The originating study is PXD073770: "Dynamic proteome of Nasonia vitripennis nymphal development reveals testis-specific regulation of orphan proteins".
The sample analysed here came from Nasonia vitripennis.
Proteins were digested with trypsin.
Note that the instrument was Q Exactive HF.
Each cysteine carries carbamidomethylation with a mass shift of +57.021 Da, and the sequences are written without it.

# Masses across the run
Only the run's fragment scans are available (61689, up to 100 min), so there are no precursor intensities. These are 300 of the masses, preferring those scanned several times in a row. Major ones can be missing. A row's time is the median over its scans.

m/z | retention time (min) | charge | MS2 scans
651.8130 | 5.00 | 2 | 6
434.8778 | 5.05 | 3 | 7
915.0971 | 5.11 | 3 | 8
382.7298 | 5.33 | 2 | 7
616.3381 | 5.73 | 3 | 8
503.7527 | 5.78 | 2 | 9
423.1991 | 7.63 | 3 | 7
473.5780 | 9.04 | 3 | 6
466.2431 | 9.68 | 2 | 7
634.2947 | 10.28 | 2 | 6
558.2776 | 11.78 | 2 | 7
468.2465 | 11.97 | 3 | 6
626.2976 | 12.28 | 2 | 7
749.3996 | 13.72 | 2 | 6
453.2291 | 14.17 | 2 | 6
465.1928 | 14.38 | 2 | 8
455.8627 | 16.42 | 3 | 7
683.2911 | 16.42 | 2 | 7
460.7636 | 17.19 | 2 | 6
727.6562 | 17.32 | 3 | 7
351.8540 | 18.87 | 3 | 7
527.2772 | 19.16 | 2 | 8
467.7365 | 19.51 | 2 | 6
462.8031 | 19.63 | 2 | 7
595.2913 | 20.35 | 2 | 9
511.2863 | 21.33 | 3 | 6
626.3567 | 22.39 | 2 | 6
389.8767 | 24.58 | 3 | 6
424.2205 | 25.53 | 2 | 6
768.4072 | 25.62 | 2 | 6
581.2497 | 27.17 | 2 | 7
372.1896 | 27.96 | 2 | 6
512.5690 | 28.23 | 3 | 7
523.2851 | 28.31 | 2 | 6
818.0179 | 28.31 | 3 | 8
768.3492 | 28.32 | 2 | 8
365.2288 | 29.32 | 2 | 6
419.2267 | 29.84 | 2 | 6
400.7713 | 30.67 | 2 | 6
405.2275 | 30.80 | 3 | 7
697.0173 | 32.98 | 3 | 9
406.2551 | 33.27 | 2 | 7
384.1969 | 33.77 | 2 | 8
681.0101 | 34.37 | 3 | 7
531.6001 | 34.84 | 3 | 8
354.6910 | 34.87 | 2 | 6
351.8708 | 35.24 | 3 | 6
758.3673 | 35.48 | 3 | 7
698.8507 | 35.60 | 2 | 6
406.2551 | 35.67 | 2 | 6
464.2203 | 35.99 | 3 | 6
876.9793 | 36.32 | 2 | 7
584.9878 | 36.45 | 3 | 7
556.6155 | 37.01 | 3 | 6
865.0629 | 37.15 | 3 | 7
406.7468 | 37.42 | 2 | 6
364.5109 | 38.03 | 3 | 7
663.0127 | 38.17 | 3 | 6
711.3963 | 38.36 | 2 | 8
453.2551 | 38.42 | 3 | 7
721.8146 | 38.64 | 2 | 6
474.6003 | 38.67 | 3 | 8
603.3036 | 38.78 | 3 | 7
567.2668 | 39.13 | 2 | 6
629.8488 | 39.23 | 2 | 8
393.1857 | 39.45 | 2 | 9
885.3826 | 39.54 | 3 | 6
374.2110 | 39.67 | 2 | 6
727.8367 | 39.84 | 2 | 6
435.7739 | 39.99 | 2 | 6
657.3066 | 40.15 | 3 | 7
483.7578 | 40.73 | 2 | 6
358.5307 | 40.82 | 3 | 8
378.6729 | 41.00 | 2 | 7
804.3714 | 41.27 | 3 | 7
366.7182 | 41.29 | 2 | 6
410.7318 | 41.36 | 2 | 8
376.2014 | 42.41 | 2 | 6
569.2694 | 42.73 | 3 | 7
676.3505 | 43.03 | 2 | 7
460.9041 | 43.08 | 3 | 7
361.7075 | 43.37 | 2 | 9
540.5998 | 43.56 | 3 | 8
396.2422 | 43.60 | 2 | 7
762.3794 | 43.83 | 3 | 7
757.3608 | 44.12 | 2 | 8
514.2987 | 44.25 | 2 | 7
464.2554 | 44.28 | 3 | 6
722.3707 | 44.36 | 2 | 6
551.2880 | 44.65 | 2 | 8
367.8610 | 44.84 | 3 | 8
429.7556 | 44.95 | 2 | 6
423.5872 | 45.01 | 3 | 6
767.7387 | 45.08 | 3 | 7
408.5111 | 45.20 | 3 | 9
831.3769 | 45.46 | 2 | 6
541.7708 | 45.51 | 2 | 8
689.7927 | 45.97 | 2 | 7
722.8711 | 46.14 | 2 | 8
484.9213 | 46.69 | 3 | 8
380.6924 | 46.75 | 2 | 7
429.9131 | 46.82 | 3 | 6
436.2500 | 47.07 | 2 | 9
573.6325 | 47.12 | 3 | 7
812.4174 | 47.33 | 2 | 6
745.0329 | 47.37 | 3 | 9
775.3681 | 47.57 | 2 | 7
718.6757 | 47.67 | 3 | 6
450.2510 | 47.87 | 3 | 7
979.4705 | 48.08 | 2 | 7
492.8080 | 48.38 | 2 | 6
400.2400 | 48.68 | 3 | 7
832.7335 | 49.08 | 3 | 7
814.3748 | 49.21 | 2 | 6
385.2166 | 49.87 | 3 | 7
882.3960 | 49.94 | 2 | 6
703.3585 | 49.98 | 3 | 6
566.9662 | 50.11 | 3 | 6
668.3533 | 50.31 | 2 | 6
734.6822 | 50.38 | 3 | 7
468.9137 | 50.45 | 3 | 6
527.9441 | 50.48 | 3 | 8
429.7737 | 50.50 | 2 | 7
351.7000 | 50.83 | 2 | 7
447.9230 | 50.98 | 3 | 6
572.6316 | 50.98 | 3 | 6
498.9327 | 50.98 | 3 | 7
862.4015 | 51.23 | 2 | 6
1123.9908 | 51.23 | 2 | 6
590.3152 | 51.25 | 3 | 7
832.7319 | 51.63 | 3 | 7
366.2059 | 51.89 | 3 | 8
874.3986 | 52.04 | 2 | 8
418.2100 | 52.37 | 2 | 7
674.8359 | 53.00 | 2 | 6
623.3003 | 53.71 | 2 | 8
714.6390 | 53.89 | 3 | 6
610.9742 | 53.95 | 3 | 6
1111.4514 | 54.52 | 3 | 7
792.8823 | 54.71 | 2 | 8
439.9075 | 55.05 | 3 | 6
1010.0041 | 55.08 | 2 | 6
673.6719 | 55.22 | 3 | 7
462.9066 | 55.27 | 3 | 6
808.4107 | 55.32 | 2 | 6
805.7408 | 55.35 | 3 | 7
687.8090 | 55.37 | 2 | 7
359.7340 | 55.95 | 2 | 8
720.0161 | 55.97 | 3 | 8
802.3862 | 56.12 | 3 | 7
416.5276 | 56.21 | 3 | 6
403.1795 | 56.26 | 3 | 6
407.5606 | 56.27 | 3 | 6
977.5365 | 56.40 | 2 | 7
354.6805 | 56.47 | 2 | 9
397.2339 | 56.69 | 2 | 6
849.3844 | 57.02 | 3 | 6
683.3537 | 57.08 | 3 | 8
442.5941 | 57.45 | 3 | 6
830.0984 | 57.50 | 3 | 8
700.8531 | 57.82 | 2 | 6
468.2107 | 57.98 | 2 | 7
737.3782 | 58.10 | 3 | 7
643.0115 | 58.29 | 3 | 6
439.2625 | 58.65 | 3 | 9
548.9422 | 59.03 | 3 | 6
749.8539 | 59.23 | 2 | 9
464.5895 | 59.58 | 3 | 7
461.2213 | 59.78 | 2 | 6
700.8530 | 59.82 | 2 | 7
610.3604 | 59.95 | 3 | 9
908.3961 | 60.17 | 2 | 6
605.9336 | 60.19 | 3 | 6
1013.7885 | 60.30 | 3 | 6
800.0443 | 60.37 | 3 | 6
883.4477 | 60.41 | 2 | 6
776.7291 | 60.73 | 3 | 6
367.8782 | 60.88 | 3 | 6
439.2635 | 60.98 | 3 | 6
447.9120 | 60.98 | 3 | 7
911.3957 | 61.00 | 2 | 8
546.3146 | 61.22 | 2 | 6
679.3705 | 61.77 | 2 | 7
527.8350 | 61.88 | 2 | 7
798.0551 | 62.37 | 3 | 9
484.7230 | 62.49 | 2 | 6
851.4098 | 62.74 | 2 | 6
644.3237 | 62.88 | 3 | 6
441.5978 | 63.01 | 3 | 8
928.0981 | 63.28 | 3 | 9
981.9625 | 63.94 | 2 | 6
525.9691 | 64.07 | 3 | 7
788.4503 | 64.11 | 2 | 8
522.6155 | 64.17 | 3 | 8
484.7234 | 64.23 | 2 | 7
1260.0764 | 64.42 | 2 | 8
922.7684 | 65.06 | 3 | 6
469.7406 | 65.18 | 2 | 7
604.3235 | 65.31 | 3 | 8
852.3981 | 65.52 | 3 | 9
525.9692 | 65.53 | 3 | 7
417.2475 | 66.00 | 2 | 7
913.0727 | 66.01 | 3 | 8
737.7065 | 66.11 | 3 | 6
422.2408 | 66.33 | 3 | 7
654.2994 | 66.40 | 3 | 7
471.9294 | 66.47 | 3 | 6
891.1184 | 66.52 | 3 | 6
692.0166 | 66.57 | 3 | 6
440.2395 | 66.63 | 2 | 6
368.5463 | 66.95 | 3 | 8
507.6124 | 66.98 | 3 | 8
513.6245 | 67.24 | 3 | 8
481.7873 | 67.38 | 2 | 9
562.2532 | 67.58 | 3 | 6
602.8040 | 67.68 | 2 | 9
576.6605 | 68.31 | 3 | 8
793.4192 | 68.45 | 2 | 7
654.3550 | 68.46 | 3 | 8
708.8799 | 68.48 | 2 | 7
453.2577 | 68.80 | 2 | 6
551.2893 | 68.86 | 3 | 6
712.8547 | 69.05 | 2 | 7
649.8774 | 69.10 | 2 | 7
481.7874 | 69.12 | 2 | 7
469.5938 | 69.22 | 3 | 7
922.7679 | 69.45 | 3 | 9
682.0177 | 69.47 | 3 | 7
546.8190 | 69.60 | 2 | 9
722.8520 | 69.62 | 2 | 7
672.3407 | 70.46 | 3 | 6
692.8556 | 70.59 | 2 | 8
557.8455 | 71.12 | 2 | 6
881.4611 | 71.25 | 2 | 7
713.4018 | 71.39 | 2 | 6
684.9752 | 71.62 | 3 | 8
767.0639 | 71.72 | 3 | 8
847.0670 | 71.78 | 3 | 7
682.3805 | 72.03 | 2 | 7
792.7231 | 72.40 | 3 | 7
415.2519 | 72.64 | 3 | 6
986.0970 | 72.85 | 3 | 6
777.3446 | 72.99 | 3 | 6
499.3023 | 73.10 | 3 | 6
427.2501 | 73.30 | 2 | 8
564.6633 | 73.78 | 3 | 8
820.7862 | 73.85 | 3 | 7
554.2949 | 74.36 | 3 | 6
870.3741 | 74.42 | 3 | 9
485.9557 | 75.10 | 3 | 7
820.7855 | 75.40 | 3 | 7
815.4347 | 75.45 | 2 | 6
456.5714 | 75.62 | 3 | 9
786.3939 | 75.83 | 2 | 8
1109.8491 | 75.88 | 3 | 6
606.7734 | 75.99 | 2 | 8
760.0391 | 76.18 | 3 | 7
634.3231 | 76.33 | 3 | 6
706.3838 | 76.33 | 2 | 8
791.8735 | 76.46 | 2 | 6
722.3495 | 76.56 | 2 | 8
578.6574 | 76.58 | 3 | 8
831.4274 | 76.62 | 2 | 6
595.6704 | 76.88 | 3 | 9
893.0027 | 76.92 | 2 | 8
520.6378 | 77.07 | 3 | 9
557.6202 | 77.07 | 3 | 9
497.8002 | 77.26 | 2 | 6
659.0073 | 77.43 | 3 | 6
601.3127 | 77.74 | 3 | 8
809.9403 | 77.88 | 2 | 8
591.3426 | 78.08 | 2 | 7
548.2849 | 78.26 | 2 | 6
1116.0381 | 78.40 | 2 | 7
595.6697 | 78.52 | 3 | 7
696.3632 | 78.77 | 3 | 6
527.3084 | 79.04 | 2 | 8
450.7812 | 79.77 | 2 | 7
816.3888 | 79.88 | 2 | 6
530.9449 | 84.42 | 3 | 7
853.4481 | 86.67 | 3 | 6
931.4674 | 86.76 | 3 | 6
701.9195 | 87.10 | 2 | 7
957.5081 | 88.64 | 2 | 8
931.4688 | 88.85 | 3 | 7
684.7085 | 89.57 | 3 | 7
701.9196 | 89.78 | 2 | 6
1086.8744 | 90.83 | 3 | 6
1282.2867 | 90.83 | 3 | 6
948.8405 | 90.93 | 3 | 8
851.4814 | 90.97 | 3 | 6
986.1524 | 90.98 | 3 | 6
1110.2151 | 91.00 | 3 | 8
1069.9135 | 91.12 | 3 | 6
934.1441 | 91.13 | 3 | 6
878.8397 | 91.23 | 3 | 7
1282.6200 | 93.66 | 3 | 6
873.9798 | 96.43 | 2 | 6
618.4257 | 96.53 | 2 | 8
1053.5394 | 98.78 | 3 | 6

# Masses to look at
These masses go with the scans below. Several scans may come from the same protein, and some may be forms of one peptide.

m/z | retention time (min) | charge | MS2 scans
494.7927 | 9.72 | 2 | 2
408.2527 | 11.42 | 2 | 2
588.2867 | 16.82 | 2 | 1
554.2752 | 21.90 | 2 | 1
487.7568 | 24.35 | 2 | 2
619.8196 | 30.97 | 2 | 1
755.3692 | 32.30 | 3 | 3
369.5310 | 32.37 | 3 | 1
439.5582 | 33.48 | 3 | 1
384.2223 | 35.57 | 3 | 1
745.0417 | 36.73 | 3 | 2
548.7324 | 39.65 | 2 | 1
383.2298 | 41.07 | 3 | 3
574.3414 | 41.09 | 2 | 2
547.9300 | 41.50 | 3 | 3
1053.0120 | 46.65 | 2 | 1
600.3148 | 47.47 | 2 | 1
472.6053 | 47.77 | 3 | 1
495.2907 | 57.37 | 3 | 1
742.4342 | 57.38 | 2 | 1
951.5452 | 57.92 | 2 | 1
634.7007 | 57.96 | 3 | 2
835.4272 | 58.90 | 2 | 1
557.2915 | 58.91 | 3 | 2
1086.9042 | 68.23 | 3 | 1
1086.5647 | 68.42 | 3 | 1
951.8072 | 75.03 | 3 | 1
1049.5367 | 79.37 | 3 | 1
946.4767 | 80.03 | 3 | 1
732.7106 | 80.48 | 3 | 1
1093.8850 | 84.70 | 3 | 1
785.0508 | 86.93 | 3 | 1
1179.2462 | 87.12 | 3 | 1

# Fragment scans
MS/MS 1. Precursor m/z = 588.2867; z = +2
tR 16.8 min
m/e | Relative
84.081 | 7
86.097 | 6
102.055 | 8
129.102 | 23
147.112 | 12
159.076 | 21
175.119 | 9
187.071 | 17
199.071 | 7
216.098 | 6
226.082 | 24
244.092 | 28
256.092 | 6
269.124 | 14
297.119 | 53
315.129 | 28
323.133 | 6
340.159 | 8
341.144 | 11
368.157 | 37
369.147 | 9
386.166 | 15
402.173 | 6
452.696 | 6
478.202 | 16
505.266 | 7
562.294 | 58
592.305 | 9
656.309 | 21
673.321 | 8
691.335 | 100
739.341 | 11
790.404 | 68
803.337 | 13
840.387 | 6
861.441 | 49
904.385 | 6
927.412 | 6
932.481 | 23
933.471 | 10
Ion assignments: 175.12 y1 +R, 562.29 y6, 691.34 y7 +E, 790.40 y8 +V, 861.44 y9 +A, 932.48 y10 +A, 244.09 b2 +EN, 315.13 b3 +A, 386.17 b4 +A, 673.32 y7-H2O, 226.08 b2-H2O, 297.12 b3-H2O, 368.16 b4-H2O, 102.06 a1, 216.10 a2, 159.08 internal EG-CO, 187.07 internal EG
Rank 1: ENAAVEGSSGVR 99%

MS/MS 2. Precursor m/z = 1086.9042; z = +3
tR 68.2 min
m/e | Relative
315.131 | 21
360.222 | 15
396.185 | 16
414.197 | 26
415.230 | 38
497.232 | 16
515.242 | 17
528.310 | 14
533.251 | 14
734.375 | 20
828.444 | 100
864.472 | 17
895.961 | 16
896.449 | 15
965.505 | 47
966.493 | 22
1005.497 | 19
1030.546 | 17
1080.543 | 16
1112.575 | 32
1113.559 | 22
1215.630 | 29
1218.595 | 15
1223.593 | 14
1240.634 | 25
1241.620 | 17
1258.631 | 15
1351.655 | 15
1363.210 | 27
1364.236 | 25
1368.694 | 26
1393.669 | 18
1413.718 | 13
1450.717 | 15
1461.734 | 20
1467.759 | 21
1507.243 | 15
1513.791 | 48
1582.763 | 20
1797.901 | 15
Ion assignments: 360.22 y3 +NVK, 828.44 y7, 965.51 y8 +H, 1112.58 y9 +F, 1240.63 y10 +Q, 1368.69 y11 +Q, 1467.76 y12 +V, 734.38 y12^2, 1582.76 y13 +D, 1363.21 y23^2, 1413.72 y24^2 +T, 1513.79 y26^2 +TV, 533.25 b6, 1461.73 b14, 895.96 b17^2 +TLD, 1215.63 b22^2, 1223.59 y10-NH3, 1351.66 y11-NH3, 1450.72 y12-NH3, 315.13 b4-H2O, 414.20 b5-H2O, 515.24 b6-H2O, 1080.54 precursor-H2O^3
Rank 1: GSSTVTPDKDKFVVTLDVQQFHPEEINVK selected as M+1 90%

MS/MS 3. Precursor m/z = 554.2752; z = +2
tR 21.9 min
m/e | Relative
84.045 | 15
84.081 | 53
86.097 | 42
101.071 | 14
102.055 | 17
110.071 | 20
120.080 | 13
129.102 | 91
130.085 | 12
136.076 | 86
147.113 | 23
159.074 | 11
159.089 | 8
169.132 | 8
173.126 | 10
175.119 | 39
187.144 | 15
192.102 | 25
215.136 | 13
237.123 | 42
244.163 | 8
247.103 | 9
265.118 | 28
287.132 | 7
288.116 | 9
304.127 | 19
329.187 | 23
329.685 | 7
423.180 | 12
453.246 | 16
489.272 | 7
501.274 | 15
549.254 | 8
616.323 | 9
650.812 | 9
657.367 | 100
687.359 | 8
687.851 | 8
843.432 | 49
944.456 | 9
Ion assignments: 175.12 y1 +R, 657.37 y6, 329.19 y6^2, 843.43 y8 +GE, 265.12 b2 +YT, 304.13 b3-H2O, 237.12 a2, 159.07 internal TG, 84.05 imm. E-H2O, 102.06 imm. E, 136.08 imm. Y
Rank 1: YTGEPAVTNR 90%

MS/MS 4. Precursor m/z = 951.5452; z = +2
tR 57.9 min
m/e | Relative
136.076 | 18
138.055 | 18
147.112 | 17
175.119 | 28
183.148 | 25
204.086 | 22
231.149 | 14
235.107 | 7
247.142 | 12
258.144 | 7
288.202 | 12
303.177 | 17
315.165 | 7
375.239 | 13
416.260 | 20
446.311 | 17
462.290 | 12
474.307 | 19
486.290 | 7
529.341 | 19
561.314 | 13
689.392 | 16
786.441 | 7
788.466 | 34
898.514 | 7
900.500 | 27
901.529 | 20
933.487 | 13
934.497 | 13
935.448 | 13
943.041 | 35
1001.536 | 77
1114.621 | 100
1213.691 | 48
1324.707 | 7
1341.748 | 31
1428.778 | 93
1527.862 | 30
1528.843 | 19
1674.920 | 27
Ion assignments: 175.12 y1 +R, 303.18 y2 +Q, 416.26 y3 +I, 529.34 y4 +L, 786.44 y6 +QE, 1001.54 y8 +TN, 1114.62 y9 +I, 1213.69 y10 +V, 1341.75 y11 +Q, 1428.78 y12 +S, 1527.86 y13 +V, 1674.92 y14 +F, 375.24 b3 +KVF, 474.31 b4 +V, 689.39 b6 +SQ, 788.47 b7 +V, 446.31 a4, 247.14 internal VF, 315.17 internal VSQ
Rank 1: KVFVSQVITNQELIQR 99%

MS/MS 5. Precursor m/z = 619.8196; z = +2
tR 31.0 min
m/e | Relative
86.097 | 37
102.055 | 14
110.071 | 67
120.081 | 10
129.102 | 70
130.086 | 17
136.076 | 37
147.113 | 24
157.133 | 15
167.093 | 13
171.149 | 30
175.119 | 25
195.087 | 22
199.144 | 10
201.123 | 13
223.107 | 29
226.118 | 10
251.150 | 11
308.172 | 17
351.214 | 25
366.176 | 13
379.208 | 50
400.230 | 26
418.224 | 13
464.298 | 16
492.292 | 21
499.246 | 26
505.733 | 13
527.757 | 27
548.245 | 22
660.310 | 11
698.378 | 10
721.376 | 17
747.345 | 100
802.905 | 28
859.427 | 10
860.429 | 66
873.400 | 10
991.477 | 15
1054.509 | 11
Ion assignments: 175.12 y1 +R, 400.23 y3 +PQ, 660.31 y5 +ME, 747.35 y6 +S, 860.43 y7 +I, 499.25 y8^2 +H, 1054.51 y9 +G, 527.76 y9^2, 379.21 b4, 492.29 b5 +I, 157.13 a2, 351.21 a4, 464.30 a5, 167.09 internal GH-CO, 195.09 internal GH, 201.12 internal IS, 226.12 internal PQ, 251.15 internal HI, 308.17 internal LGH, 86.10 imm. L/I, 102.06 imm. E, 110.07 imm. H
Rank 1: ALGHISMEPQR 99%

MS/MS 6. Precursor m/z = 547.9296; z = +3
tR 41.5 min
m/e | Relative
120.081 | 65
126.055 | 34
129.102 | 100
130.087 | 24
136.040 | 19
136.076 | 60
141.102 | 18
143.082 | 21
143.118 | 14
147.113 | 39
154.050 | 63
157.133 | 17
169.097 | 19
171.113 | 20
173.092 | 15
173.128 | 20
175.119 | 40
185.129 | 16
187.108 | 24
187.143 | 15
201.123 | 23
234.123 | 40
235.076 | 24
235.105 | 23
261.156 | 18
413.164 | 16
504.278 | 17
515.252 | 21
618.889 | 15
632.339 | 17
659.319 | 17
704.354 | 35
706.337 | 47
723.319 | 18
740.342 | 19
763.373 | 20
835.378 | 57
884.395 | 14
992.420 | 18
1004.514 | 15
Ion assignments: 147.11 y1 +K, 261.16 y2 +N, 704.35 y12^2, 235.08 b2 +SM(+15.99), 129.10 y1-H2O, 130.09 y1-NH3
Rank 1: SM(+15.99)PAEDVQHIAWNK 60%

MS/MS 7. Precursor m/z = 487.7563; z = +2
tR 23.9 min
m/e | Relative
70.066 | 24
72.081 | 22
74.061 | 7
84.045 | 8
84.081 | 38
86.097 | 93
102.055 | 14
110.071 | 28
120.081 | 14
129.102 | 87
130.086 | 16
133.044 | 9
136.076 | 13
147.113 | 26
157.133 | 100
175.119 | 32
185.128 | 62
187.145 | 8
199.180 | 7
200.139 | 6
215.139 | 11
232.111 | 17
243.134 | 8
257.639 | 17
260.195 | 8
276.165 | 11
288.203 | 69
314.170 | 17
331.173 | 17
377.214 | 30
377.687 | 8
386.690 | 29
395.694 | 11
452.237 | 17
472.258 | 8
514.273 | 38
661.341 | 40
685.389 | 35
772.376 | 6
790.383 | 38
Ion assignments: 175.12 y1 +R, 276.17 y2 +T, 377.21 y3 +T, 514.27 y4 +H, 257.64 y4^2, 661.34 y5 +F, 331.17 y5^2, 790.38 y6 +E, 395.69 y6^2, 452.24 y7^2 +L, 185.13 b2 +AL, 314.17 b3 +E, 772.38 y6-H2O, 386.69 y6-H2O^2, 157.13 a2, 215.14 internal LE-CO, 243.13 internal LE, 74.06 imm. T, 84.05 imm. E-H2O, 86.10 imm. L/I, 102.06 imm. E, 110.07 imm. H, 120.08 imm. F
Rank 1: ALEFHTTR 99%

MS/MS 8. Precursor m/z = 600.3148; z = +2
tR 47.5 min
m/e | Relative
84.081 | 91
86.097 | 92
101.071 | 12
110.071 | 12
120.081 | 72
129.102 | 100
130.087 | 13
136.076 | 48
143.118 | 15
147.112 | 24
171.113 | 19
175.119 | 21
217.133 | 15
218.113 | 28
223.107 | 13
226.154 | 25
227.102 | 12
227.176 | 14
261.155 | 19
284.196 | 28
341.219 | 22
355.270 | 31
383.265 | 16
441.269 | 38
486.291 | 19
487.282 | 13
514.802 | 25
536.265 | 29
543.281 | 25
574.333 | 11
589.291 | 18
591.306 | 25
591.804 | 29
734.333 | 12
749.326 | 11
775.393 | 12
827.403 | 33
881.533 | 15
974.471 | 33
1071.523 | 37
Ion assignments: 147.11 y1 +K, 261.16 y3 +GG, 827.40 y9, 974.47 y10 +F, 1071.52 y11 +P, 536.27 y11^2, 226.15 b2 +KP, 129.10 y1-H2O, 130.09 y1-NH3, 591.31 precursor-H2O^2, 591.80 precursor-NH3^2, 84.08 imm. K-NH3, 120.08 imm. F
Rank 1: KPFGASFGFGGK 90%

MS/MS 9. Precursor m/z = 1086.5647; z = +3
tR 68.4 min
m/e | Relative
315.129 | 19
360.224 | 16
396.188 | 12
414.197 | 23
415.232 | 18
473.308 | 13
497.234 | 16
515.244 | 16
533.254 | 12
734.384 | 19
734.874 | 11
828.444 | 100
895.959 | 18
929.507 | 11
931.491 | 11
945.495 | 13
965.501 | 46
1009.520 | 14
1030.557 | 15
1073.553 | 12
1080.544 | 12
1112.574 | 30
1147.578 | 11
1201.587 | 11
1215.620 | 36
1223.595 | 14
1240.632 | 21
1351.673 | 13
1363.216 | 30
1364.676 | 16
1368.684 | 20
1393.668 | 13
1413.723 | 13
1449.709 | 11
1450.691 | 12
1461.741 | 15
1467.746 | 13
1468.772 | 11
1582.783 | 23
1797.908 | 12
Ion assignments: 360.22 y3 +NVK, 473.31 y4 +I, 828.44 y7 +PEE, 965.50 y8 +H, 1112.57 y9 +F, 1240.63 y10 +Q, 1368.68 y11 +Q, 1467.75 y12 +V, 734.38 y12^2, 1582.78 y13 +D, 1363.22 y23^2, 1413.72 y24^2 +T, 533.25 b6, 1461.74 b14, 895.96 b17^2 +TLD, 945.50 b18^2 +V, 1009.52 b19^2 +Q, 1073.55 b20^2 +Q, 1215.62 b22^2 +FH, 1449.71 b26^2, 1223.60 y10-NH3, 1351.67 y11-NH3, 315.13 b4-H2O, 414.20 b5-H2O, 515.24 b6-H2O, 1080.54 precursor-H2O^3
Rank 1: GSSTVTPDKDKFVVTLDVQQFHPEEINVK 90%

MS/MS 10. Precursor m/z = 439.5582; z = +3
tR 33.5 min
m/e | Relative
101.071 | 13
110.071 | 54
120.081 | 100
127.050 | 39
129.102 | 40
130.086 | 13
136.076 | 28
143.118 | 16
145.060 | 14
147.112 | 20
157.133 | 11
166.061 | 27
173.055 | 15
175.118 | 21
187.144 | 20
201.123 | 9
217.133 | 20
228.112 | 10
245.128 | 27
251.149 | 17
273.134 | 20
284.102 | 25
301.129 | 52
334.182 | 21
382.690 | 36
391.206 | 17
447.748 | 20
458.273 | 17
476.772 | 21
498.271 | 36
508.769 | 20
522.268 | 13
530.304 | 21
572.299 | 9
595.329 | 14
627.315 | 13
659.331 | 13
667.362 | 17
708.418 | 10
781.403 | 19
Ion assignments: 175.12 y1 +R, 522.27 y4 +SLM(+15.99), 659.33 y5 +H, 508.77 y8^2 +PFL, 301.13 b2 +YH, 458.27 y4-CH4SO, 595.33 y5-CH4SO, 708.42 y6-CH4SO, 476.77 y8-CH4SO^2, 110.07 imm. H, 120.08 imm. F, 136.08 imm. Y
Rank 1: YHPFLHSLM(+15.99)R 99%

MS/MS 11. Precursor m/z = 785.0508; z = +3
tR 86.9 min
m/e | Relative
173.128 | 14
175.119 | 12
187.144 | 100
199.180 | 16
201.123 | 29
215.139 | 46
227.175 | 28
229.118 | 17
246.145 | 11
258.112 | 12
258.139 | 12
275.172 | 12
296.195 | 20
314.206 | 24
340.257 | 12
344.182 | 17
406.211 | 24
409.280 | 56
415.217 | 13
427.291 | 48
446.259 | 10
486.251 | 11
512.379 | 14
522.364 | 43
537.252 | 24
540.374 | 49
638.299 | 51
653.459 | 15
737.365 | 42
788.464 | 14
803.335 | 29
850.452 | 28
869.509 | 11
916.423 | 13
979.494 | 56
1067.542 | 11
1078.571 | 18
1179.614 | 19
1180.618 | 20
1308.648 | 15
Ion assignments: 275.17 y2 +QK, 406.21 y3 +M, 537.25 y4 +M, 638.30 y5 +T, 737.37 y6 +V, 850.45 y7 +L, 979.49 y8 +E, 1078.57 y9 +V, 1179.61 y10 +T, 1308.65 y11 +E, 215.14 b2 +TI, 344.18 b3 +E, 415.22 b4 +A, 486.25 b5 +A, 803.34 b8 +DSD, 916.42 b9 +I, 187.14 a2, 173.13 internal TV-CO, 201.12 internal TV, 229.12 internal DI, 296.20 internal LVT-H2O, 314.21 internal LVT, 1180.62 y10 isotope
Rank 1: TIEAADSDIQETVELVTMMQK selected as M+1 99%

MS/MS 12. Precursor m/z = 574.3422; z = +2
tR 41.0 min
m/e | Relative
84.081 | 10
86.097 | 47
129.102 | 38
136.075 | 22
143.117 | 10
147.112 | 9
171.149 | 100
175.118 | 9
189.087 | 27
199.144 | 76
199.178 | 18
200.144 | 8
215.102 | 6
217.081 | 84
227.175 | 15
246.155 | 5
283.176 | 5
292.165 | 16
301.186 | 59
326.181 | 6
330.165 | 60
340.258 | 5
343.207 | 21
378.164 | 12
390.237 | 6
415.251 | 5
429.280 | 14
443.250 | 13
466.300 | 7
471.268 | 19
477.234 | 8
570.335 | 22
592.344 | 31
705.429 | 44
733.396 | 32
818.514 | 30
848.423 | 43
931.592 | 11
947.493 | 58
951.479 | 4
Ion assignments: 147.11 y1 +K, 301.19 y3 +PG, 429.28 y4 +K, 592.34 y5 +Y, 705.43 y6 +L, 818.51 y7 +L, 931.59 y8 +L, 466.30 y8^2, 217.08 b2 +SE, 330.17 b3 +L, 443.25 b4 +L, 129.10 y1-H2O, 283.18 y3-H2O, 189.09 a2, 415.25 a4, 199.18 internal LL-CO, 227.18 internal LL, 292.17 internal YK, 340.26 internal LLL, 390.24 internal LLY, 84.08 imm. K-NH3, 86.10 imm. L/I, 136.08 imm. Y
Rank 1: SELLLYKPGK 99%
Looks chimeric with: VVVDYVQPAR, 2+, precursor 573.32. Ions: 175.12 y1, 199.14 b2, 246.16 y2, 343.21 y3, 471.27 y4, 570.34 y5, 733.40 y6, 848.42 y7, 947.49 y8

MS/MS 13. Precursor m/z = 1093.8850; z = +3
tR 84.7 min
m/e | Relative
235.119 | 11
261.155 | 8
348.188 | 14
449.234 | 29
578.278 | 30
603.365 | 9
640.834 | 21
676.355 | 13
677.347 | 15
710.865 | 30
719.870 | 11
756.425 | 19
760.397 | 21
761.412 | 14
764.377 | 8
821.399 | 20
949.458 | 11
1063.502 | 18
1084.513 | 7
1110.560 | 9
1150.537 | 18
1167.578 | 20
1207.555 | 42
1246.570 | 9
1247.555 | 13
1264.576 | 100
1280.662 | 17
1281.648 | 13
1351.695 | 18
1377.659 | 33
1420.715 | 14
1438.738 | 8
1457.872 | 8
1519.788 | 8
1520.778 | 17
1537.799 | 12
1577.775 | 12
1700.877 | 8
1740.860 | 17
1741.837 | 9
Ion assignments: 261.16 y2 +NK, 348.19 y3 +S, 449.23 y4 +T, 578.28 y5 +E, 677.35 y6 +V, 764.38 y7 +S, 821.40 y8 +G, 949.46 y9 +Q, 1063.50 y10 +N, 1150.54 y11 +S, 1207.56 y12 +G, 1264.58 y13 +G, 1377.66 y14 +L, 1577.78 y16 +SL, 235.12 b2 +HP, 603.37 b6, 1110.56 b11, 1167.58 b12 +G, 1280.66 b13 +L, 640.83 b13^2, 1351.70 b14 +A, 676.36 b14^2, 1438.74 b15 +S, 719.87 b15^2, 1537.80 b16 +V, 1700.88 b17 +Y, 1246.57 y13-H2O, 1247.56 y13-NH3, 1420.72 b15-H2O, 710.87 b15-H2O^2, 1519.79 b16-H2O, 760.40 b16-H2O^2
Rank 1: HPGLVVGTSFDGLASVYSLLGGSNQGSVETSNK selected as M+2 99%

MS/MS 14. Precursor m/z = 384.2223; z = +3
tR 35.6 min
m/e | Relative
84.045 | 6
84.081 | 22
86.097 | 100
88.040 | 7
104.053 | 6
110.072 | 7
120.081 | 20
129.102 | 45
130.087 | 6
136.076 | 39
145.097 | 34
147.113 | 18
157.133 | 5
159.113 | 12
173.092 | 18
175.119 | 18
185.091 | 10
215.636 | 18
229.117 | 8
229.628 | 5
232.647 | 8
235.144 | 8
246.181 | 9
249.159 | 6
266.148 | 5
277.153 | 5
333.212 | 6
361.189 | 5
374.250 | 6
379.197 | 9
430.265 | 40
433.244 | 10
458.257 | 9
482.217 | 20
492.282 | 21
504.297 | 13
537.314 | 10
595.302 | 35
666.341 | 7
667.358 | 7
Ion assignments: 147.11 y1 +K, 246.18 y2 +V, 333.21 y3 +S, 430.27 y4 +P, 215.64 y4^2, 379.20 b3 +SKY, 492.28 b4 +I, 129.10 y1-H2O, 130.09 y1-NH3, 361.19 b3-H2O, 185.09 internal PS, 229.12 internal LD, 249.16 internal YI-CO, 277.15 internal YI, 84.08 imm. K-NH3, 86.10 imm. L/I, 88.04 imm. D, 136.08 imm. Y
Rank 1: SKYILDPSVK selected as M+1 99%

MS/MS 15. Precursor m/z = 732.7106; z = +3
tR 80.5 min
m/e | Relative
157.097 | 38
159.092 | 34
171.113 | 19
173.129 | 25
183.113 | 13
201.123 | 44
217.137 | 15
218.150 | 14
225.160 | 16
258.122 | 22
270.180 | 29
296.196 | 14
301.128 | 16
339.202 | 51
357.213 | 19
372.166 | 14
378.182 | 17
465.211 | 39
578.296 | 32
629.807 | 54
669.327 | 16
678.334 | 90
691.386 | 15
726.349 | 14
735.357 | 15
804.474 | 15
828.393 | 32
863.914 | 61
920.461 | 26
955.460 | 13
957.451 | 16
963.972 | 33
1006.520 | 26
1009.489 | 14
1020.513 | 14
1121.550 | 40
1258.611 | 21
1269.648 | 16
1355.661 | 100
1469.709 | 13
Ion assignments: 218.15 y2 +AK, 378.18 y3 +C, 465.21 y4 +S, 578.30 y5 +L, 691.39 y6 +L, 1006.52 y9 +SDL, 1121.55 y10 +D, 1258.61 y11 +H, 629.81 y11^2, 1355.66 y12 +P, 678.33 y12^2, 1469.71 y13 +N, 735.36 y13^2, 828.39 y14^2 +W, 863.91 y15^2 +A, 920.46 y16^2 +I, 963.97 y17^2 +S, 1020.51 y18^2 +L, 157.10 b2 +GV, 270.18 b3 +L, 357.21 b4 +S, 201.12 y2-NH3, 669.33 y12-H2O^2, 726.35 y13-H2O^2, 955.46 y17-NH3^2, 339.20 b4-H2O, 258.12 internal AW, 301.13 internal WN, 372.17 internal AWN, 159.09 imm. W
Rank 1: GVLSIAWNPHDSDLLLSCAK 99%

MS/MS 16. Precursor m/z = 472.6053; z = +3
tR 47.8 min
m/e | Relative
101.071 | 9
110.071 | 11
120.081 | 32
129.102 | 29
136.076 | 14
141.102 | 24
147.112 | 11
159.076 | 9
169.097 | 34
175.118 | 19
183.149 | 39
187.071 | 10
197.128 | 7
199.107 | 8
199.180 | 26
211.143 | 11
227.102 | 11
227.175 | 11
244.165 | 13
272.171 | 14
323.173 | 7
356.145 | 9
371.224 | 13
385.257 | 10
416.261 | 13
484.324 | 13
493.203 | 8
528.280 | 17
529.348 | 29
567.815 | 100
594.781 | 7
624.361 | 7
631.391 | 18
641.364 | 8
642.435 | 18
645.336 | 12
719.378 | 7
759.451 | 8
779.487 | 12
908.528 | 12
Ion assignments: 175.12 y1 +R, 416.26 y3 +LQ, 529.35 y4 +I, 642.44 y5 +I, 779.49 y6 +H, 908.53 y7 +E, 567.82 y9^2 +PE, 624.36 y10^2 +I, 169.10 b2 +AP, 141.10 a2, 183.15 internal PI-CO, 199.11 internal PE-CO, 199.18 internal II-CO, 211.14 internal PI, 227.10 internal PE, 227.18 internal II, 356.15 internal PEE, 493.20 internal PEEH, 101.07 imm. Q, 110.07 imm. H
Rank 1: APIPEEHIILQR 99%

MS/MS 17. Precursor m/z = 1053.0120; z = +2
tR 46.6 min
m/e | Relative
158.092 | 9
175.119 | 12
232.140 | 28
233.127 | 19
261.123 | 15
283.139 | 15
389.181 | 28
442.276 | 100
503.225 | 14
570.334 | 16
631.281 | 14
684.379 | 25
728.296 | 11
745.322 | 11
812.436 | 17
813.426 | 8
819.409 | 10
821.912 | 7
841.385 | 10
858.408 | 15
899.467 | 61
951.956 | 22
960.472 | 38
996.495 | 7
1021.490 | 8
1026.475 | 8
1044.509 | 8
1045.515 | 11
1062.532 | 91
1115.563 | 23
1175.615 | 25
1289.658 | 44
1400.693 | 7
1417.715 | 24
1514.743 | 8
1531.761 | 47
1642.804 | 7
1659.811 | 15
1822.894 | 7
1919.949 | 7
Ion assignments: 175.12 y1 +R, 232.14 y2 +G, 442.28 y4 +PL, 570.33 y5 +Q, 684.38 y6 +N, 812.44 y7 +Q, 899.47 y8 +S, 1062.53 y9 +Y, 1175.62 y10 +I, 1289.66 y11 +N, 1417.72 y12 +Q, 1531.76 y13 +N, 1659.81 y14 +Q, 1822.89 y15 +Y, 1919.95 y16 +P, 960.47 y16^2, 283.14 b3 +NAP, 1400.69 y12-NH3, 1514.74 y13-NH3, 1642.80 y14-NH3, 951.96 y16-NH3^2, 158.09 a2, 233.13 internal PY-CO, 261.12 internal PY, 389.18 internal PYQ, 503.23 internal PYQN, 631.28 internal PYQNQ, 745.32 internal PYQNQN
Rank 1: NAPYQNQNIYSQNQPLGR 99%

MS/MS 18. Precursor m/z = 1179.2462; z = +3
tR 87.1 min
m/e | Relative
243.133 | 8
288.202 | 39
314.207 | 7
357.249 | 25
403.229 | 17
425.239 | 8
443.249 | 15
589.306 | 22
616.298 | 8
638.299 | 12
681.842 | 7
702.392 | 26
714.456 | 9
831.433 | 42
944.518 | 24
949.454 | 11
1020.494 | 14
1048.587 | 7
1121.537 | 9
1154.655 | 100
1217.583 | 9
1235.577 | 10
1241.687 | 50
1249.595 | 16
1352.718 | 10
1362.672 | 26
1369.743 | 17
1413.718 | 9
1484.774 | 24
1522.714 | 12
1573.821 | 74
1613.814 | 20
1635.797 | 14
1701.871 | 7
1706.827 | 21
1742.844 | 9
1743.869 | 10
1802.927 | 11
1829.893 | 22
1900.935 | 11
Ion assignments: 288.20 y2 +LR, 403.23 y3 +D, 589.31 y4 +W, 702.39 y5 +L, 831.43 y6 +E, 944.52 y7 +I, 1154.66 y9 +PI, 1241.69 y10 +S, 1369.74 y11 +Q, 1484.77 y12 +D, 1613.81 y13 +E, 1742.84 y14 +E, 1829.89 y15 +S, 1900.94 y16 +A, 638.30 b5, 949.45 b8 +PDV, 1020.49 b9 +A, 1121.54 b10 +T, 1249.60 b11 +Q, 1362.67 b12 +L, 681.84 b12^2, 1522.71 b13 +C, 1635.80 b14 +L, 1706.83 b15 +A, 1352.72 y11-NH3, 616.30 b11-H2O^2, 243.13 internal IE
Rank 1: SVQWHPDVATQLCLASEEDQSPIIELWDLR 99%

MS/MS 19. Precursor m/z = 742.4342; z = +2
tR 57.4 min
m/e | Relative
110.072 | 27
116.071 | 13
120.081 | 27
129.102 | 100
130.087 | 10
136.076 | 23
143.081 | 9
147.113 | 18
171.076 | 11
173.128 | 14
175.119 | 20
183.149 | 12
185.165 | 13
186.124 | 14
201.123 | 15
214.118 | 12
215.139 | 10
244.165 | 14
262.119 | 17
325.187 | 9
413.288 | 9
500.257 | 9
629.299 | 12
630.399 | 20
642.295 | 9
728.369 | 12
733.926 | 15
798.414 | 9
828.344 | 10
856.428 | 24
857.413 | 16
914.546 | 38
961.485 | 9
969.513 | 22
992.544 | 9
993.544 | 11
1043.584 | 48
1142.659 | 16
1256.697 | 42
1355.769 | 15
Ion assignments: 175.12 y1 +R, 630.40 y6, 914.55 y9 +GNI, 1043.58 y10 +E, 1142.66 y11 +V, 1256.70 y12 +N, 1355.77 y13 +V, 325.19 b3-NH3, 733.93 precursor-NH3^2
Rank 1: KVNVEGNIAAVLTR 99%

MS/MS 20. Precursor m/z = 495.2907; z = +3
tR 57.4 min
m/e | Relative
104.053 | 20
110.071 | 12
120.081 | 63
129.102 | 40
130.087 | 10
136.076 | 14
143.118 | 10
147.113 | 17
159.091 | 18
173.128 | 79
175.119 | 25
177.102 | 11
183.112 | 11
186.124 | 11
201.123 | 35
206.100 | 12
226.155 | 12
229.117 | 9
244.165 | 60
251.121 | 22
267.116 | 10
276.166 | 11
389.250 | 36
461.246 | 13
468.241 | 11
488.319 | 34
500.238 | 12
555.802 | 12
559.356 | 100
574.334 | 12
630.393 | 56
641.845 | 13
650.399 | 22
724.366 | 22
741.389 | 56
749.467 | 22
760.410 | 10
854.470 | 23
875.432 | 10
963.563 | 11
Ion assignments: 175.12 y1 +R, 276.17 y2 +T, 389.25 y3 +L, 488.32 y4 +V, 559.36 y5 +A, 630.39 y6 +A, 741.39 b7, 854.47 b8 +I, 186.12 y3-H2O^2, 724.37 b7-NH3
Rank 1: KVNVEGNIAAVLTR 99%

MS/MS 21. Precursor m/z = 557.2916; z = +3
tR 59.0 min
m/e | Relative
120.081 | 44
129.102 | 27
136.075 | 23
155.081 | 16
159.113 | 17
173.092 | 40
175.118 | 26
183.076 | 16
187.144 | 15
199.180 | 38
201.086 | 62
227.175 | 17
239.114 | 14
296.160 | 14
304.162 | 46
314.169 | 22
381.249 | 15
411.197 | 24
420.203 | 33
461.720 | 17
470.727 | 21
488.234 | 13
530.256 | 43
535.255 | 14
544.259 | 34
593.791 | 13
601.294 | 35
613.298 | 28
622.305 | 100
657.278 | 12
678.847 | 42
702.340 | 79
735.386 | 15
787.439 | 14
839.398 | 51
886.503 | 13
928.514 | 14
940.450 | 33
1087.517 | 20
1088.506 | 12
Ion assignments: 175.12 y1 +R, 304.16 y2 +E, 530.26 y4 +PE, 601.29 y5 +A, 702.34 y6 +T, 839.40 y7 +H, 420.20 y7^2, 940.45 y8 +T, 470.73 y8^2, 1087.52 y9 +F, 544.26 y9^2, 593.79 y10^2 +V, 622.31 y11^2 +G, 678.85 y12^2 +I, 735.39 y13^2 +L, 201.09 b2 +EA, 314.17 b3 +L, 411.20 y7-H2O^2, 461.72 y8-H2O^2, 535.26 y9-H2O^2, 613.30 y11-H2O^2, 183.08 b2-H2O, 296.16 b3-H2O, 173.09 a2, 199.18 internal LI-CO, 227.18 internal LI, 239.11 internal TH, 120.08 imm. F
Rank 1: EALIGVFTHTAPEER 99%

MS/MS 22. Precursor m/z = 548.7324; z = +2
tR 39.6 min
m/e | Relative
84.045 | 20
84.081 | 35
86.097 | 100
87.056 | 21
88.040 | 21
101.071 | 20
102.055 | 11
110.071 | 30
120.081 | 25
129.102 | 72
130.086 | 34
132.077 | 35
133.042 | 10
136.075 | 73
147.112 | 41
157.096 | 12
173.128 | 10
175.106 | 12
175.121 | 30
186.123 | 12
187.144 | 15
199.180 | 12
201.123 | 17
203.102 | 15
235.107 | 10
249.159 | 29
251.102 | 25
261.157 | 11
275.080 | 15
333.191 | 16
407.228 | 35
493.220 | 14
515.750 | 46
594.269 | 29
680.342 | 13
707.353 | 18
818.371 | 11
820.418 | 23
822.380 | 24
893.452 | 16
Ion assignments: 147.11 y1 +K, 333.19 y2 +W, 493.22 y3 +C, 594.27 y4 +T, 707.35 y5 +I, 822.38 y6 +D, 275.08 b2 +NC, 129.10 y1-H2O, 130.09 y1-NH3, 87.06 a1, 84.08 imm. K-NH3, 86.10 imm. L/I, 88.04 imm. D, 133.04 imm. C(cam)
Rank 1: NCDITCWK 99%

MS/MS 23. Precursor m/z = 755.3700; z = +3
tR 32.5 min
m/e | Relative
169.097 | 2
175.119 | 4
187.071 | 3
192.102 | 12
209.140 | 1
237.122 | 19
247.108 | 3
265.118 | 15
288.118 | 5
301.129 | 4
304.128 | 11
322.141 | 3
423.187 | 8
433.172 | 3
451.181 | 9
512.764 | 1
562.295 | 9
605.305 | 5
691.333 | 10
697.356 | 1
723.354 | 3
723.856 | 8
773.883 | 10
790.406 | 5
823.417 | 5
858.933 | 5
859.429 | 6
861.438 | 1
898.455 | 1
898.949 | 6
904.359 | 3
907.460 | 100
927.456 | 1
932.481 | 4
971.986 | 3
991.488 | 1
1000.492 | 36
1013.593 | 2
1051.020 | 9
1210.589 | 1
Relative to scan 1, the neutral mass is about 1088.53 Da heavier. The peaks in common include scan 1's y1, y6, y7, y8, y9 and y10.
Ion assignments: 175.12 y1 +R, 562.30 y6, 691.33 y7 +E, 790.41 y8 +V, 861.44 y9 +A, 932.48 y10 +A, 723.35 y14^2, 773.88 y15^2 +T, 823.42 y16^2 +V, 858.93 y17^2 +A, 907.46 y18^2 +P, 971.99 y19^2 +E, 1000.49 y20^2 +G, 1051.02 y21^2 +T, 265.12 b2 +YT, 322.14 b3 +G, 451.18 b4 +E, 898.46 y18-H2O^2, 898.95 y18-NH3^2, 991.49 y20-H2O^2, 247.11 b2-H2O, 304.13 b3-H2O, 433.17 b4-H2O, 237.12 a2, 423.19 a4, 169.10 internal PA, 187.07 internal GE, 288.12 internal TGE, 859.43 y17^2 isotope
Rank 1: YTGEPAVTNRENAAVEGSSGVR 99%

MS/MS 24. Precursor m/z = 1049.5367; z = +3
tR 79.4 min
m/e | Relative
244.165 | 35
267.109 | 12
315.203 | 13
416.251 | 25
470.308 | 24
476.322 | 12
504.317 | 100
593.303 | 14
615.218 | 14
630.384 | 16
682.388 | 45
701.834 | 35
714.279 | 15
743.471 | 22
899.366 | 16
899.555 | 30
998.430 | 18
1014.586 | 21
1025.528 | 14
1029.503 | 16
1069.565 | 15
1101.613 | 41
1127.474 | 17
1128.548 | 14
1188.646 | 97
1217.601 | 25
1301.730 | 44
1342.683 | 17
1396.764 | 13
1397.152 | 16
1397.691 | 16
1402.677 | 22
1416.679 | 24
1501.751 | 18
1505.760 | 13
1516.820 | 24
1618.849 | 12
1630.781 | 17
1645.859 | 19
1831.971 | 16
Ion assignments: 244.17 y2 +PK, 315.20 y3 +A, 416.25 y4 +T, 630.38 y6 +TI, 743.47 y7 +L, 899.56 y9 +GV, 1014.59 y10 +D, 1101.61 y11 +S, 1188.65 y12 +S, 1301.73 y13 +L, 1516.82 y15 +SQ, 1645.86 y16 +E, 504.32 b4, 1217.60 b10, 1402.68 b12 +GQ, 1501.75 b13 +V, 1630.78 b14 +E, 476.32 a4, 615.22 internal PNQCD
Rank 1: KYLVPNQCDVGQVESQLSSDGVLTITAPK 99%

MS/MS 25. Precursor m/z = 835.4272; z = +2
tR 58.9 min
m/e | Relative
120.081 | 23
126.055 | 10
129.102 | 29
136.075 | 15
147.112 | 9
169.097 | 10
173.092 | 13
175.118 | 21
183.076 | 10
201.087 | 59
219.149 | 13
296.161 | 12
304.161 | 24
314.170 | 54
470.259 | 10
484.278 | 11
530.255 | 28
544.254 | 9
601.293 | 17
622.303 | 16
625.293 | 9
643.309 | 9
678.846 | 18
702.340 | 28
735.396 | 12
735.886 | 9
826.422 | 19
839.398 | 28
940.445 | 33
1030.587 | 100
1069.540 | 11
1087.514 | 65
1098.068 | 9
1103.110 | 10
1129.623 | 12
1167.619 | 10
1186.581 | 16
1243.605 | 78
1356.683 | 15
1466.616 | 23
Same neutral mass as scan 21, at another charge and at about the same time. Shared peaks include that scan's y5, y6, y7, y8, y9, y11^2, y12^2 and y13^2.
Ion assignments: 175.12 y1 +R, 304.16 y2 +E, 530.26 y4 +PE, 601.29 y5 +A, 702.34 y6 +T, 839.40 y7 +H, 940.45 y8 +T, 1087.51 y9 +F, 1186.58 y10 +V, 1243.61 y11 +G, 622.30 y11^2, 1356.68 y12 +I, 678.85 y12^2, 735.40 y13^2 +L, 201.09 b2 +EA, 314.17 b3 +L, 484.28 b5 +IG, 183.08 b2-H2O, 296.16 b3-H2O, 173.09 a2, 826.42 precursor-H2O^2, 169.10 internal AP, 120.08 imm. F
Rank 1: EALIGVFTHTAPEER 99%

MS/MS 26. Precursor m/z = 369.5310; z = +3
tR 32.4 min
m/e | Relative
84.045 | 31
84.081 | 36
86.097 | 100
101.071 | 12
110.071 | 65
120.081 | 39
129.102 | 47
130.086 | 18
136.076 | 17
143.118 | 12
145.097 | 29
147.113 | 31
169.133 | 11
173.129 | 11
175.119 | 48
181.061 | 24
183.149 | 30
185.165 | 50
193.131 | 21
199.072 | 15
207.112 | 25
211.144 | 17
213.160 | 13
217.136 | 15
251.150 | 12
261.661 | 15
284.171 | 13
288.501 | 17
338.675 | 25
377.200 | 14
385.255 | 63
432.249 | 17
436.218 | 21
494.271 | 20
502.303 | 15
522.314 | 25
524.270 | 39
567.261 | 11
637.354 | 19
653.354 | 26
Ion assignments: 175.12 y1 +R, 385.26 y3 +PL, 193.13 y3^2, 522.31 y4 +H, 261.66 y4^2, 653.35 y5 +M, 432.25 y7^2 +PI, 288.50 y7^3, 436.22 b4-H2O, 567.26 b5-H2O, 101.07 a1, 84.05 imm. Q-NH3, 86.10 imm. L/I, 110.07 imm. H
Rank 1: QDPIMHPLR 99%

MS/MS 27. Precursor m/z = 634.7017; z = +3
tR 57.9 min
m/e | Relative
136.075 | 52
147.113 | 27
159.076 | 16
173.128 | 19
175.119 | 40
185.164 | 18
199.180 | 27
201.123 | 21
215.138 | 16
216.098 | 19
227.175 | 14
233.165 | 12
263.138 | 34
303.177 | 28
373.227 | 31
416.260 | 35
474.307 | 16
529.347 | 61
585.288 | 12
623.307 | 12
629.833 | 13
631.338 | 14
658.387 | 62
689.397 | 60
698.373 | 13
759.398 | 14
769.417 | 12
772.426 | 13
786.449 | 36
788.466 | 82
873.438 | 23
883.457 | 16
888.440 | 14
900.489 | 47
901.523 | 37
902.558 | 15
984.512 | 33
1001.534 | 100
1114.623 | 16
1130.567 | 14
The same neutral mass as scan 4, in a different charge state and at about the same time. Recurring here: that scan's b7, y1, y2, y3, y4, y6, y8 and y9.
Ion assignments: 175.12 y1 +R, 303.18 y2 +Q, 416.26 y3 +I, 529.35 y4 +L, 658.39 y5 +E, 786.45 y6 +Q, 900.49 y7 +N, 1001.53 y8 +T, 1114.62 y9 +I, 474.31 b4, 689.40 b6 +SQ, 788.47 b7 +V, 769.42 y6-NH3, 883.46 y7-NH3, 984.51 y8-NH3, 199.18 internal LI-CO, 215.14 internal IT, 216.10 internal SQ, 227.18 internal LI
Rank 1: KVFVSQVITNQELIQR 99%

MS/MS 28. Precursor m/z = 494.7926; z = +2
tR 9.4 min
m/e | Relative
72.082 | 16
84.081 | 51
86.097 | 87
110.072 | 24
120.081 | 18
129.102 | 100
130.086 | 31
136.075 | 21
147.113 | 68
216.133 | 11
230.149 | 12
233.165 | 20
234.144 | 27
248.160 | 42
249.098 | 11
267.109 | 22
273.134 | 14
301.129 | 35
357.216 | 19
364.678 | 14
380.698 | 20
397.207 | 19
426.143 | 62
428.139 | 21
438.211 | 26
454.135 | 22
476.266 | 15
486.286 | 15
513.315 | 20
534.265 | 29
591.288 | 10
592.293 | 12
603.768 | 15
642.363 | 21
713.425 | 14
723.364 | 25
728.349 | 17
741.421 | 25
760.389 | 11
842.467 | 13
Ion assignments: 147.11 y1 +K, 248.16 y2 +T, 476.27 y4 +EV, 591.29 y5 +D, 513.32 b4, 642.36 b5 +E, 741.42 b6 +V, 842.47 b7 +T, 129.10 y1-H2O, 130.09 y1-NH3, 230.15 y2-H2O, 713.43 a6, 486.29 precursor-NH3^2, 72.08 imm. V, 84.08 imm. K-NH3, 86.10 imm. L/I
Rank 1: RKLDEVTK 99%

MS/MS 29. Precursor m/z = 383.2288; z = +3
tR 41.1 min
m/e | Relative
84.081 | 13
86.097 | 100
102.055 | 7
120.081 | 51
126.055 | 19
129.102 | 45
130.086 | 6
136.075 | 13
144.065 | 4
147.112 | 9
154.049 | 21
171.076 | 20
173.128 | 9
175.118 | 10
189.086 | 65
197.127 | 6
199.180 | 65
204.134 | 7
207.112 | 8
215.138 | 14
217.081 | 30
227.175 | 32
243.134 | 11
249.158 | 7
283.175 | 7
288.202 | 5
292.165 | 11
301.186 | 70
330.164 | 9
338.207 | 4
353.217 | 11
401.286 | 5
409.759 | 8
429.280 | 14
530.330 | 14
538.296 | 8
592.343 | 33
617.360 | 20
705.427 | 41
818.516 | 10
Same neutral mass as scan 12, at another charge and at about the same time. Shared peaks include scan 12's b2, b3, y1, y3, y4, y5, y6 and y7.
Ion assignments: 147.11 y1 +K, 204.13 y2 +G, 301.19 y3 +P, 429.28 y4 +K, 592.34 y5 +Y, 705.43 y6 +L, 353.22 y6^2, 818.52 y7 +L, 409.76 y7^2, 217.08 b2 +SE, 330.16 b3 +L, 129.10 y1-H2O, 130.09 y1-NH3, 283.18 y3-H2O, 189.09 a2, 199.18 internal LL-CO, 215.14 internal EL-CO, 227.18 internal LL, 243.13 internal EL, 292.17 internal YK, 84.08 imm. K-NH3, 86.10 imm. L/I, 102.06 imm. E, 136.08 imm. Y
Rank 1: SELLLYKPGK 99%

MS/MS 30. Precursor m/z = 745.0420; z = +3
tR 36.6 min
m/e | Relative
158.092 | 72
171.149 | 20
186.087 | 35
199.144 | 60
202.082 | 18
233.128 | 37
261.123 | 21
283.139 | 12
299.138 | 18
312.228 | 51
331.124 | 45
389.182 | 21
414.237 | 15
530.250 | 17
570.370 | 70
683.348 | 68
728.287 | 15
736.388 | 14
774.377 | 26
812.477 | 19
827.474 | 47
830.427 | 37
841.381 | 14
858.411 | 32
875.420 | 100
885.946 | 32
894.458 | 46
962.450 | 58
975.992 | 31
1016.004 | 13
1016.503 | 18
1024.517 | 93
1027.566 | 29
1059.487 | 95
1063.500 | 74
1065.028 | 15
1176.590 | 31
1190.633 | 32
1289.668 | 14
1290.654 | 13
Relative to scan 17, this peptide measures about 128.09 Da heavier. Shared peaks include scan 17's b3. Shifted by that mass, divided by the ion's charge: scan 17's y4 to 570.37 (y5 here), y6 to 812.48 (y7 here), y8 to 1027.57 (y9 here), y9 to 1190.63 (y10 here), y16^2 to 1024.52 (y17^2 here).
Ion assignments: 570.37 y5, 812.48 y7 +NQ, 1027.57 y9 +SQ, 1190.63 y10 +Y, 830.43 y14^2, 894.46 y15^2 +Q, 975.99 y16^2 +Y, 1024.52 y17^2 +P, 683.35 y17^3, 186.09 b2 +NA, 283.14 b3 +P, 885.95 y15-NH3^2, 1016.00 y17-NH3^2, 158.09 a2, 389.18 internal PYQ, 1016.50 y17-NH3^2 isotope
Rank 1: NAPYQNQNIYSQNQPLGRK 90%
Looks chimeric with: VVILTSPSSGQSGQK, 2+, precursor 744.41. Ions: 199.14 b2, 312.23 b3, 875.42 y9, 962.45 y10, 1063.50 y11, 1176.59 y12, 1289.67 y13

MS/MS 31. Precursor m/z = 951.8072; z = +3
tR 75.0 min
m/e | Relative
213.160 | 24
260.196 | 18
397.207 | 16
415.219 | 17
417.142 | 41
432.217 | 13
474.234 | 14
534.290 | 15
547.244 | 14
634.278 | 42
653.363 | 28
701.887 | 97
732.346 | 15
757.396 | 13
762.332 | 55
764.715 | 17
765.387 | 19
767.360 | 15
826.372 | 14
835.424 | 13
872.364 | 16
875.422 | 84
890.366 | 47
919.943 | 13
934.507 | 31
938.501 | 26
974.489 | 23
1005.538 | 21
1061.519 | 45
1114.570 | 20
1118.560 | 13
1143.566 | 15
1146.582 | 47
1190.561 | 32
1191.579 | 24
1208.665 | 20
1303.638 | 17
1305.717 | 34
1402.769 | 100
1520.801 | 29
Ion assignments: 260.20 y2 +LK, 1208.67 y12, 1305.72 y13 +P, 653.36 y13^2, 1402.77 y14 +P, 701.89 y14^2, 938.50 y18^2, 213.16 b2 +IV, 415.22 b4 +DS, 397.21 b4-H2O, 417.14 internal PGM(+15.99)D, 474.23 internal PFTQ
Rank 1: IVDSFPGM(+15.99)DPFTQPPPSAHTEAAAILK 90%
Looks chimeric with: VLHVEQEVAGDDTSALESVLQSDQER, 3+, precursor 952.13. Ions: 432.22 y3, 547.24 y4, 634.28 y5, 762.33 y6, 875.42 y7, 974.49 y8, 1005.54 b9, 1061.52 y9, 1190.56 y10

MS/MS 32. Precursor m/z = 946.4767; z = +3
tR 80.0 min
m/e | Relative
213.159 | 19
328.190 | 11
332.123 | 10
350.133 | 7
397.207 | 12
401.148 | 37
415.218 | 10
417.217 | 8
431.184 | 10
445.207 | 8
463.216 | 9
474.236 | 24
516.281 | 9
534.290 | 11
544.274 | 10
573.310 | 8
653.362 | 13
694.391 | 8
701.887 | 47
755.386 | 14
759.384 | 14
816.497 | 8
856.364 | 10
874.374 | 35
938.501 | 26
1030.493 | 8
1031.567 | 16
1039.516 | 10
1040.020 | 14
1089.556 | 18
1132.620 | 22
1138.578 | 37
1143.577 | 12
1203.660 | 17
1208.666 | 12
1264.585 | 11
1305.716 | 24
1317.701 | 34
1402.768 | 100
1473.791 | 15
Relative to scan 31, the neutral mass is about 15.99 Da lighter. Recurring here: that scan's b2, b4, y12, y13, y13^2, y14, y14^2 and y18^2.
Ion assignments: 1208.67 y12, 1305.72 y13 +P, 653.36 y13^2, 1402.77 y14 +P, 701.89 y14^2, 938.50 y18^2, 1138.58 y22^2, 213.16 b2 +IV, 328.19 b3 +D, 415.22 b4 +S, 397.21 b4-H2O, 544.27 b5-H2O, 332.12 internal DSF-H2O, 350.13 internal DSF, 401.15 internal PGMD, 474.24 internal PFTQ
Rank 1: IVDSFPGMDPFTQPPPSAHTEAAAILK 90%

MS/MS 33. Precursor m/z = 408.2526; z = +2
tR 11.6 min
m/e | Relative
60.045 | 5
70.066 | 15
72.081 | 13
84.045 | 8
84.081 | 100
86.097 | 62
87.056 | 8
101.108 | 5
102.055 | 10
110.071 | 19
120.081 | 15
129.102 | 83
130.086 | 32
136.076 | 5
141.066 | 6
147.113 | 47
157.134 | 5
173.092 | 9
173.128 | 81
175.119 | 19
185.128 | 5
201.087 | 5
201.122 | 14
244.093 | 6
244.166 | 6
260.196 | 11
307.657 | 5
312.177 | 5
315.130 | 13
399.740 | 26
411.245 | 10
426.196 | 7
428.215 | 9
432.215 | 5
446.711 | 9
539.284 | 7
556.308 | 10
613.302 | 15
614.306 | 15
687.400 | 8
Ion assignments: 147.11 y1 +K, 260.20 y2 +I, 687.40 y6, 556.31 b5, 129.10 y1-H2O, 130.09 y1-NH3, 426.20 b4-NH3, 539.28 b5-NH3, 101.11 a1, 399.74 precursor-NH3^2, 315.13 internal NEA, 428.22 internal NEAI, 84.05 imm. E-H2O, 84.08 imm. K-NH3, 86.10 imm. L/I, 87.06 imm. N, 102.06 imm. E
Rank 1: KNEAIIK 95%

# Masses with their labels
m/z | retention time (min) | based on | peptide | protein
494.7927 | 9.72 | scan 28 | RKLDEVTK | Protein transport protein Sec31A (A0A7M7PZU5)
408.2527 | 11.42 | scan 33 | KNEAIIK | Protein transport protein Sec31A (A0A7M7PZU5)
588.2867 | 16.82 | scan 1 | ENAAVEGSSGVR | SHSP domain-containing protein (A0A7M7H0T4)
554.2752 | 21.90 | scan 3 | YTGEPAVTNR | SHSP domain-containing protein (A0A7M7H0T4)
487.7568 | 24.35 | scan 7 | ALEFHTTR | Protein transport protein Sec31A (A0A7M7PZU5)
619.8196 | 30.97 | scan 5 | ALGHISMEPQR | Protein transport protein Sec31A (A0A7M7PZU5)
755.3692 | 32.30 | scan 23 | YTGEPAVTNRENAAVEGSSGVR | SHSP domain-containing protein (A0A7M7H0T4)
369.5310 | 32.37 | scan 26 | QDPIMHPLR | Protein transport protein Sec31A (A0A7M7PZU5)
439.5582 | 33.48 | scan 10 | YHPFLHSLM(+15.99)R | SHSP domain-containing protein (A0A7M7H0T4)
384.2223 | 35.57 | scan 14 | SKYILDPSVK selected as M+1 | Protein transport protein Sec31A (A0A7M7PZU5)
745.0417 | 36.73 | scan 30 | NAPYQNQNIYSQNQPLGRK | Protein transport protein Sec31A (A0A7M7PZU5)
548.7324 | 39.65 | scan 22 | NCDITCWK | Protein transport protein Sec31A (A0A7M7PZU5)
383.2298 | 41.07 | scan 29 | SELLLYKPGK | SHSP domain-containing protein (A0A7M7H0T4)
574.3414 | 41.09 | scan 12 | SELLLYKPGK | SHSP domain-containing protein (A0A7M7H0T4)
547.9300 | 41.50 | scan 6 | SM(+15.99)PAEDVQHIAWNK (uncertain) | Protein transport protein Sec31A (A0A7M7PZU5), if the peptide is right
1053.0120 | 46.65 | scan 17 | NAPYQNQNIYSQNQPLGR | Protein transport protein Sec31A (A0A7M7PZU5)
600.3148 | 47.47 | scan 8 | KPFGASFGFGGK | Protein transport protein Sec31A (A0A7M7PZU5)
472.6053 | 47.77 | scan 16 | APIPEEHIILQR | Protein transport protein Sec31A (A0A7M7PZU5)
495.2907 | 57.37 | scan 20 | KVNVEGNIAAVLTR | Protein transport protein Sec31A (A0A7M7PZU5)
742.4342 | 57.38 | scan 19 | KVNVEGNIAAVLTR | Protein transport protein Sec31A (A0A7M7PZU5)
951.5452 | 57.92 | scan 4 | KVFVSQVITNQELIQR | Protein transport protein Sec31A (A0A7M7PZU5)
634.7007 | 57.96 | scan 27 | KVFVSQVITNQELIQR | Protein transport protein Sec31A (A0A7M7PZU5)
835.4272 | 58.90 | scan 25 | EALIGVFTHTAPEER | Protein transport protein Sec31A (A0A7M7PZU5)
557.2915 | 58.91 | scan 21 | EALIGVFTHTAPEER | Protein transport protein Sec31A (A0A7M7PZU5)
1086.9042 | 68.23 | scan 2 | GSSTVTPDKDKFVVTLDVQQFHPEEINVK selected as M+1 | SHSP domain-containing protein (A0A7M7H0T4)
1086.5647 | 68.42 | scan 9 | GSSTVTPDKDKFVVTLDVQQFHPEEINVK | SHSP domain-containing protein (A0A7M7H0T4)
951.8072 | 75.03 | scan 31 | IVDSFPGM(+15.99)DPFTQPPPSAHTEAAAILK | Protein transport protein Sec31A (A0A7M7PZU5)
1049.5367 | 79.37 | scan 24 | KYLVPNQCDVGQVESQLSSDGVLTITAPK | SHSP domain-containing protein (A0A7M7H0T4)
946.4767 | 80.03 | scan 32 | IVDSFPGMDPFTQPPPSAHTEAAAILK | Protein transport protein Sec31A (A0A7M7PZU5)
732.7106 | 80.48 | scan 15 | GVLSIAWNPHDSDLLLSCAK | Protein transport protein Sec31A (A0A7M7PZU5)
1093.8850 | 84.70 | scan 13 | HPGLVVGTSFDGLASVYSLLGGSNQGSVETSNK selected as M+2 | Protein transport protein Sec31A (A0A7M7PZU5)
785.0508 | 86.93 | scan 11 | TIEAADSDIQETVELVTMMQK selected as M+1 | Protein transport protein Sec31A (A0A7M7PZU5)
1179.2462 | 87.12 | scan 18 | SVQWHPDVATQLCLASEEDQSPIIELWDLR | Protein transport protein Sec31A (A0A7M7PZU5)

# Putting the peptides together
- Scans 1, 2, 3, 9, 10, 12, 23, 24 and 29: 7 peptides of SHSP domain-containing protein (100120896, A0A7M7H0T4). These scans cover residues 43-52, 60-69, 74-102, 131-159 and 176-197 of its 217 residues.
- Scans 4, 5, 7, 8, 11, 13, 14, 15, 16, 17, 18, 19, 20, 21, 22, 25, 26, 27, 28, 30, 31, 32 and 33: 19 peptides of Protein transport protein Sec31A (A0A7M7PZU5). These scans cover residues 201-207, 219-248, 263-282, 320-379, 387-398, 418-433, 638-660, 696-738, 774-784, 790-808, 921-930, 1113-1121, 1190-1201 and 1221-1228 of its 1316 residues. Scan 6 may belong here too.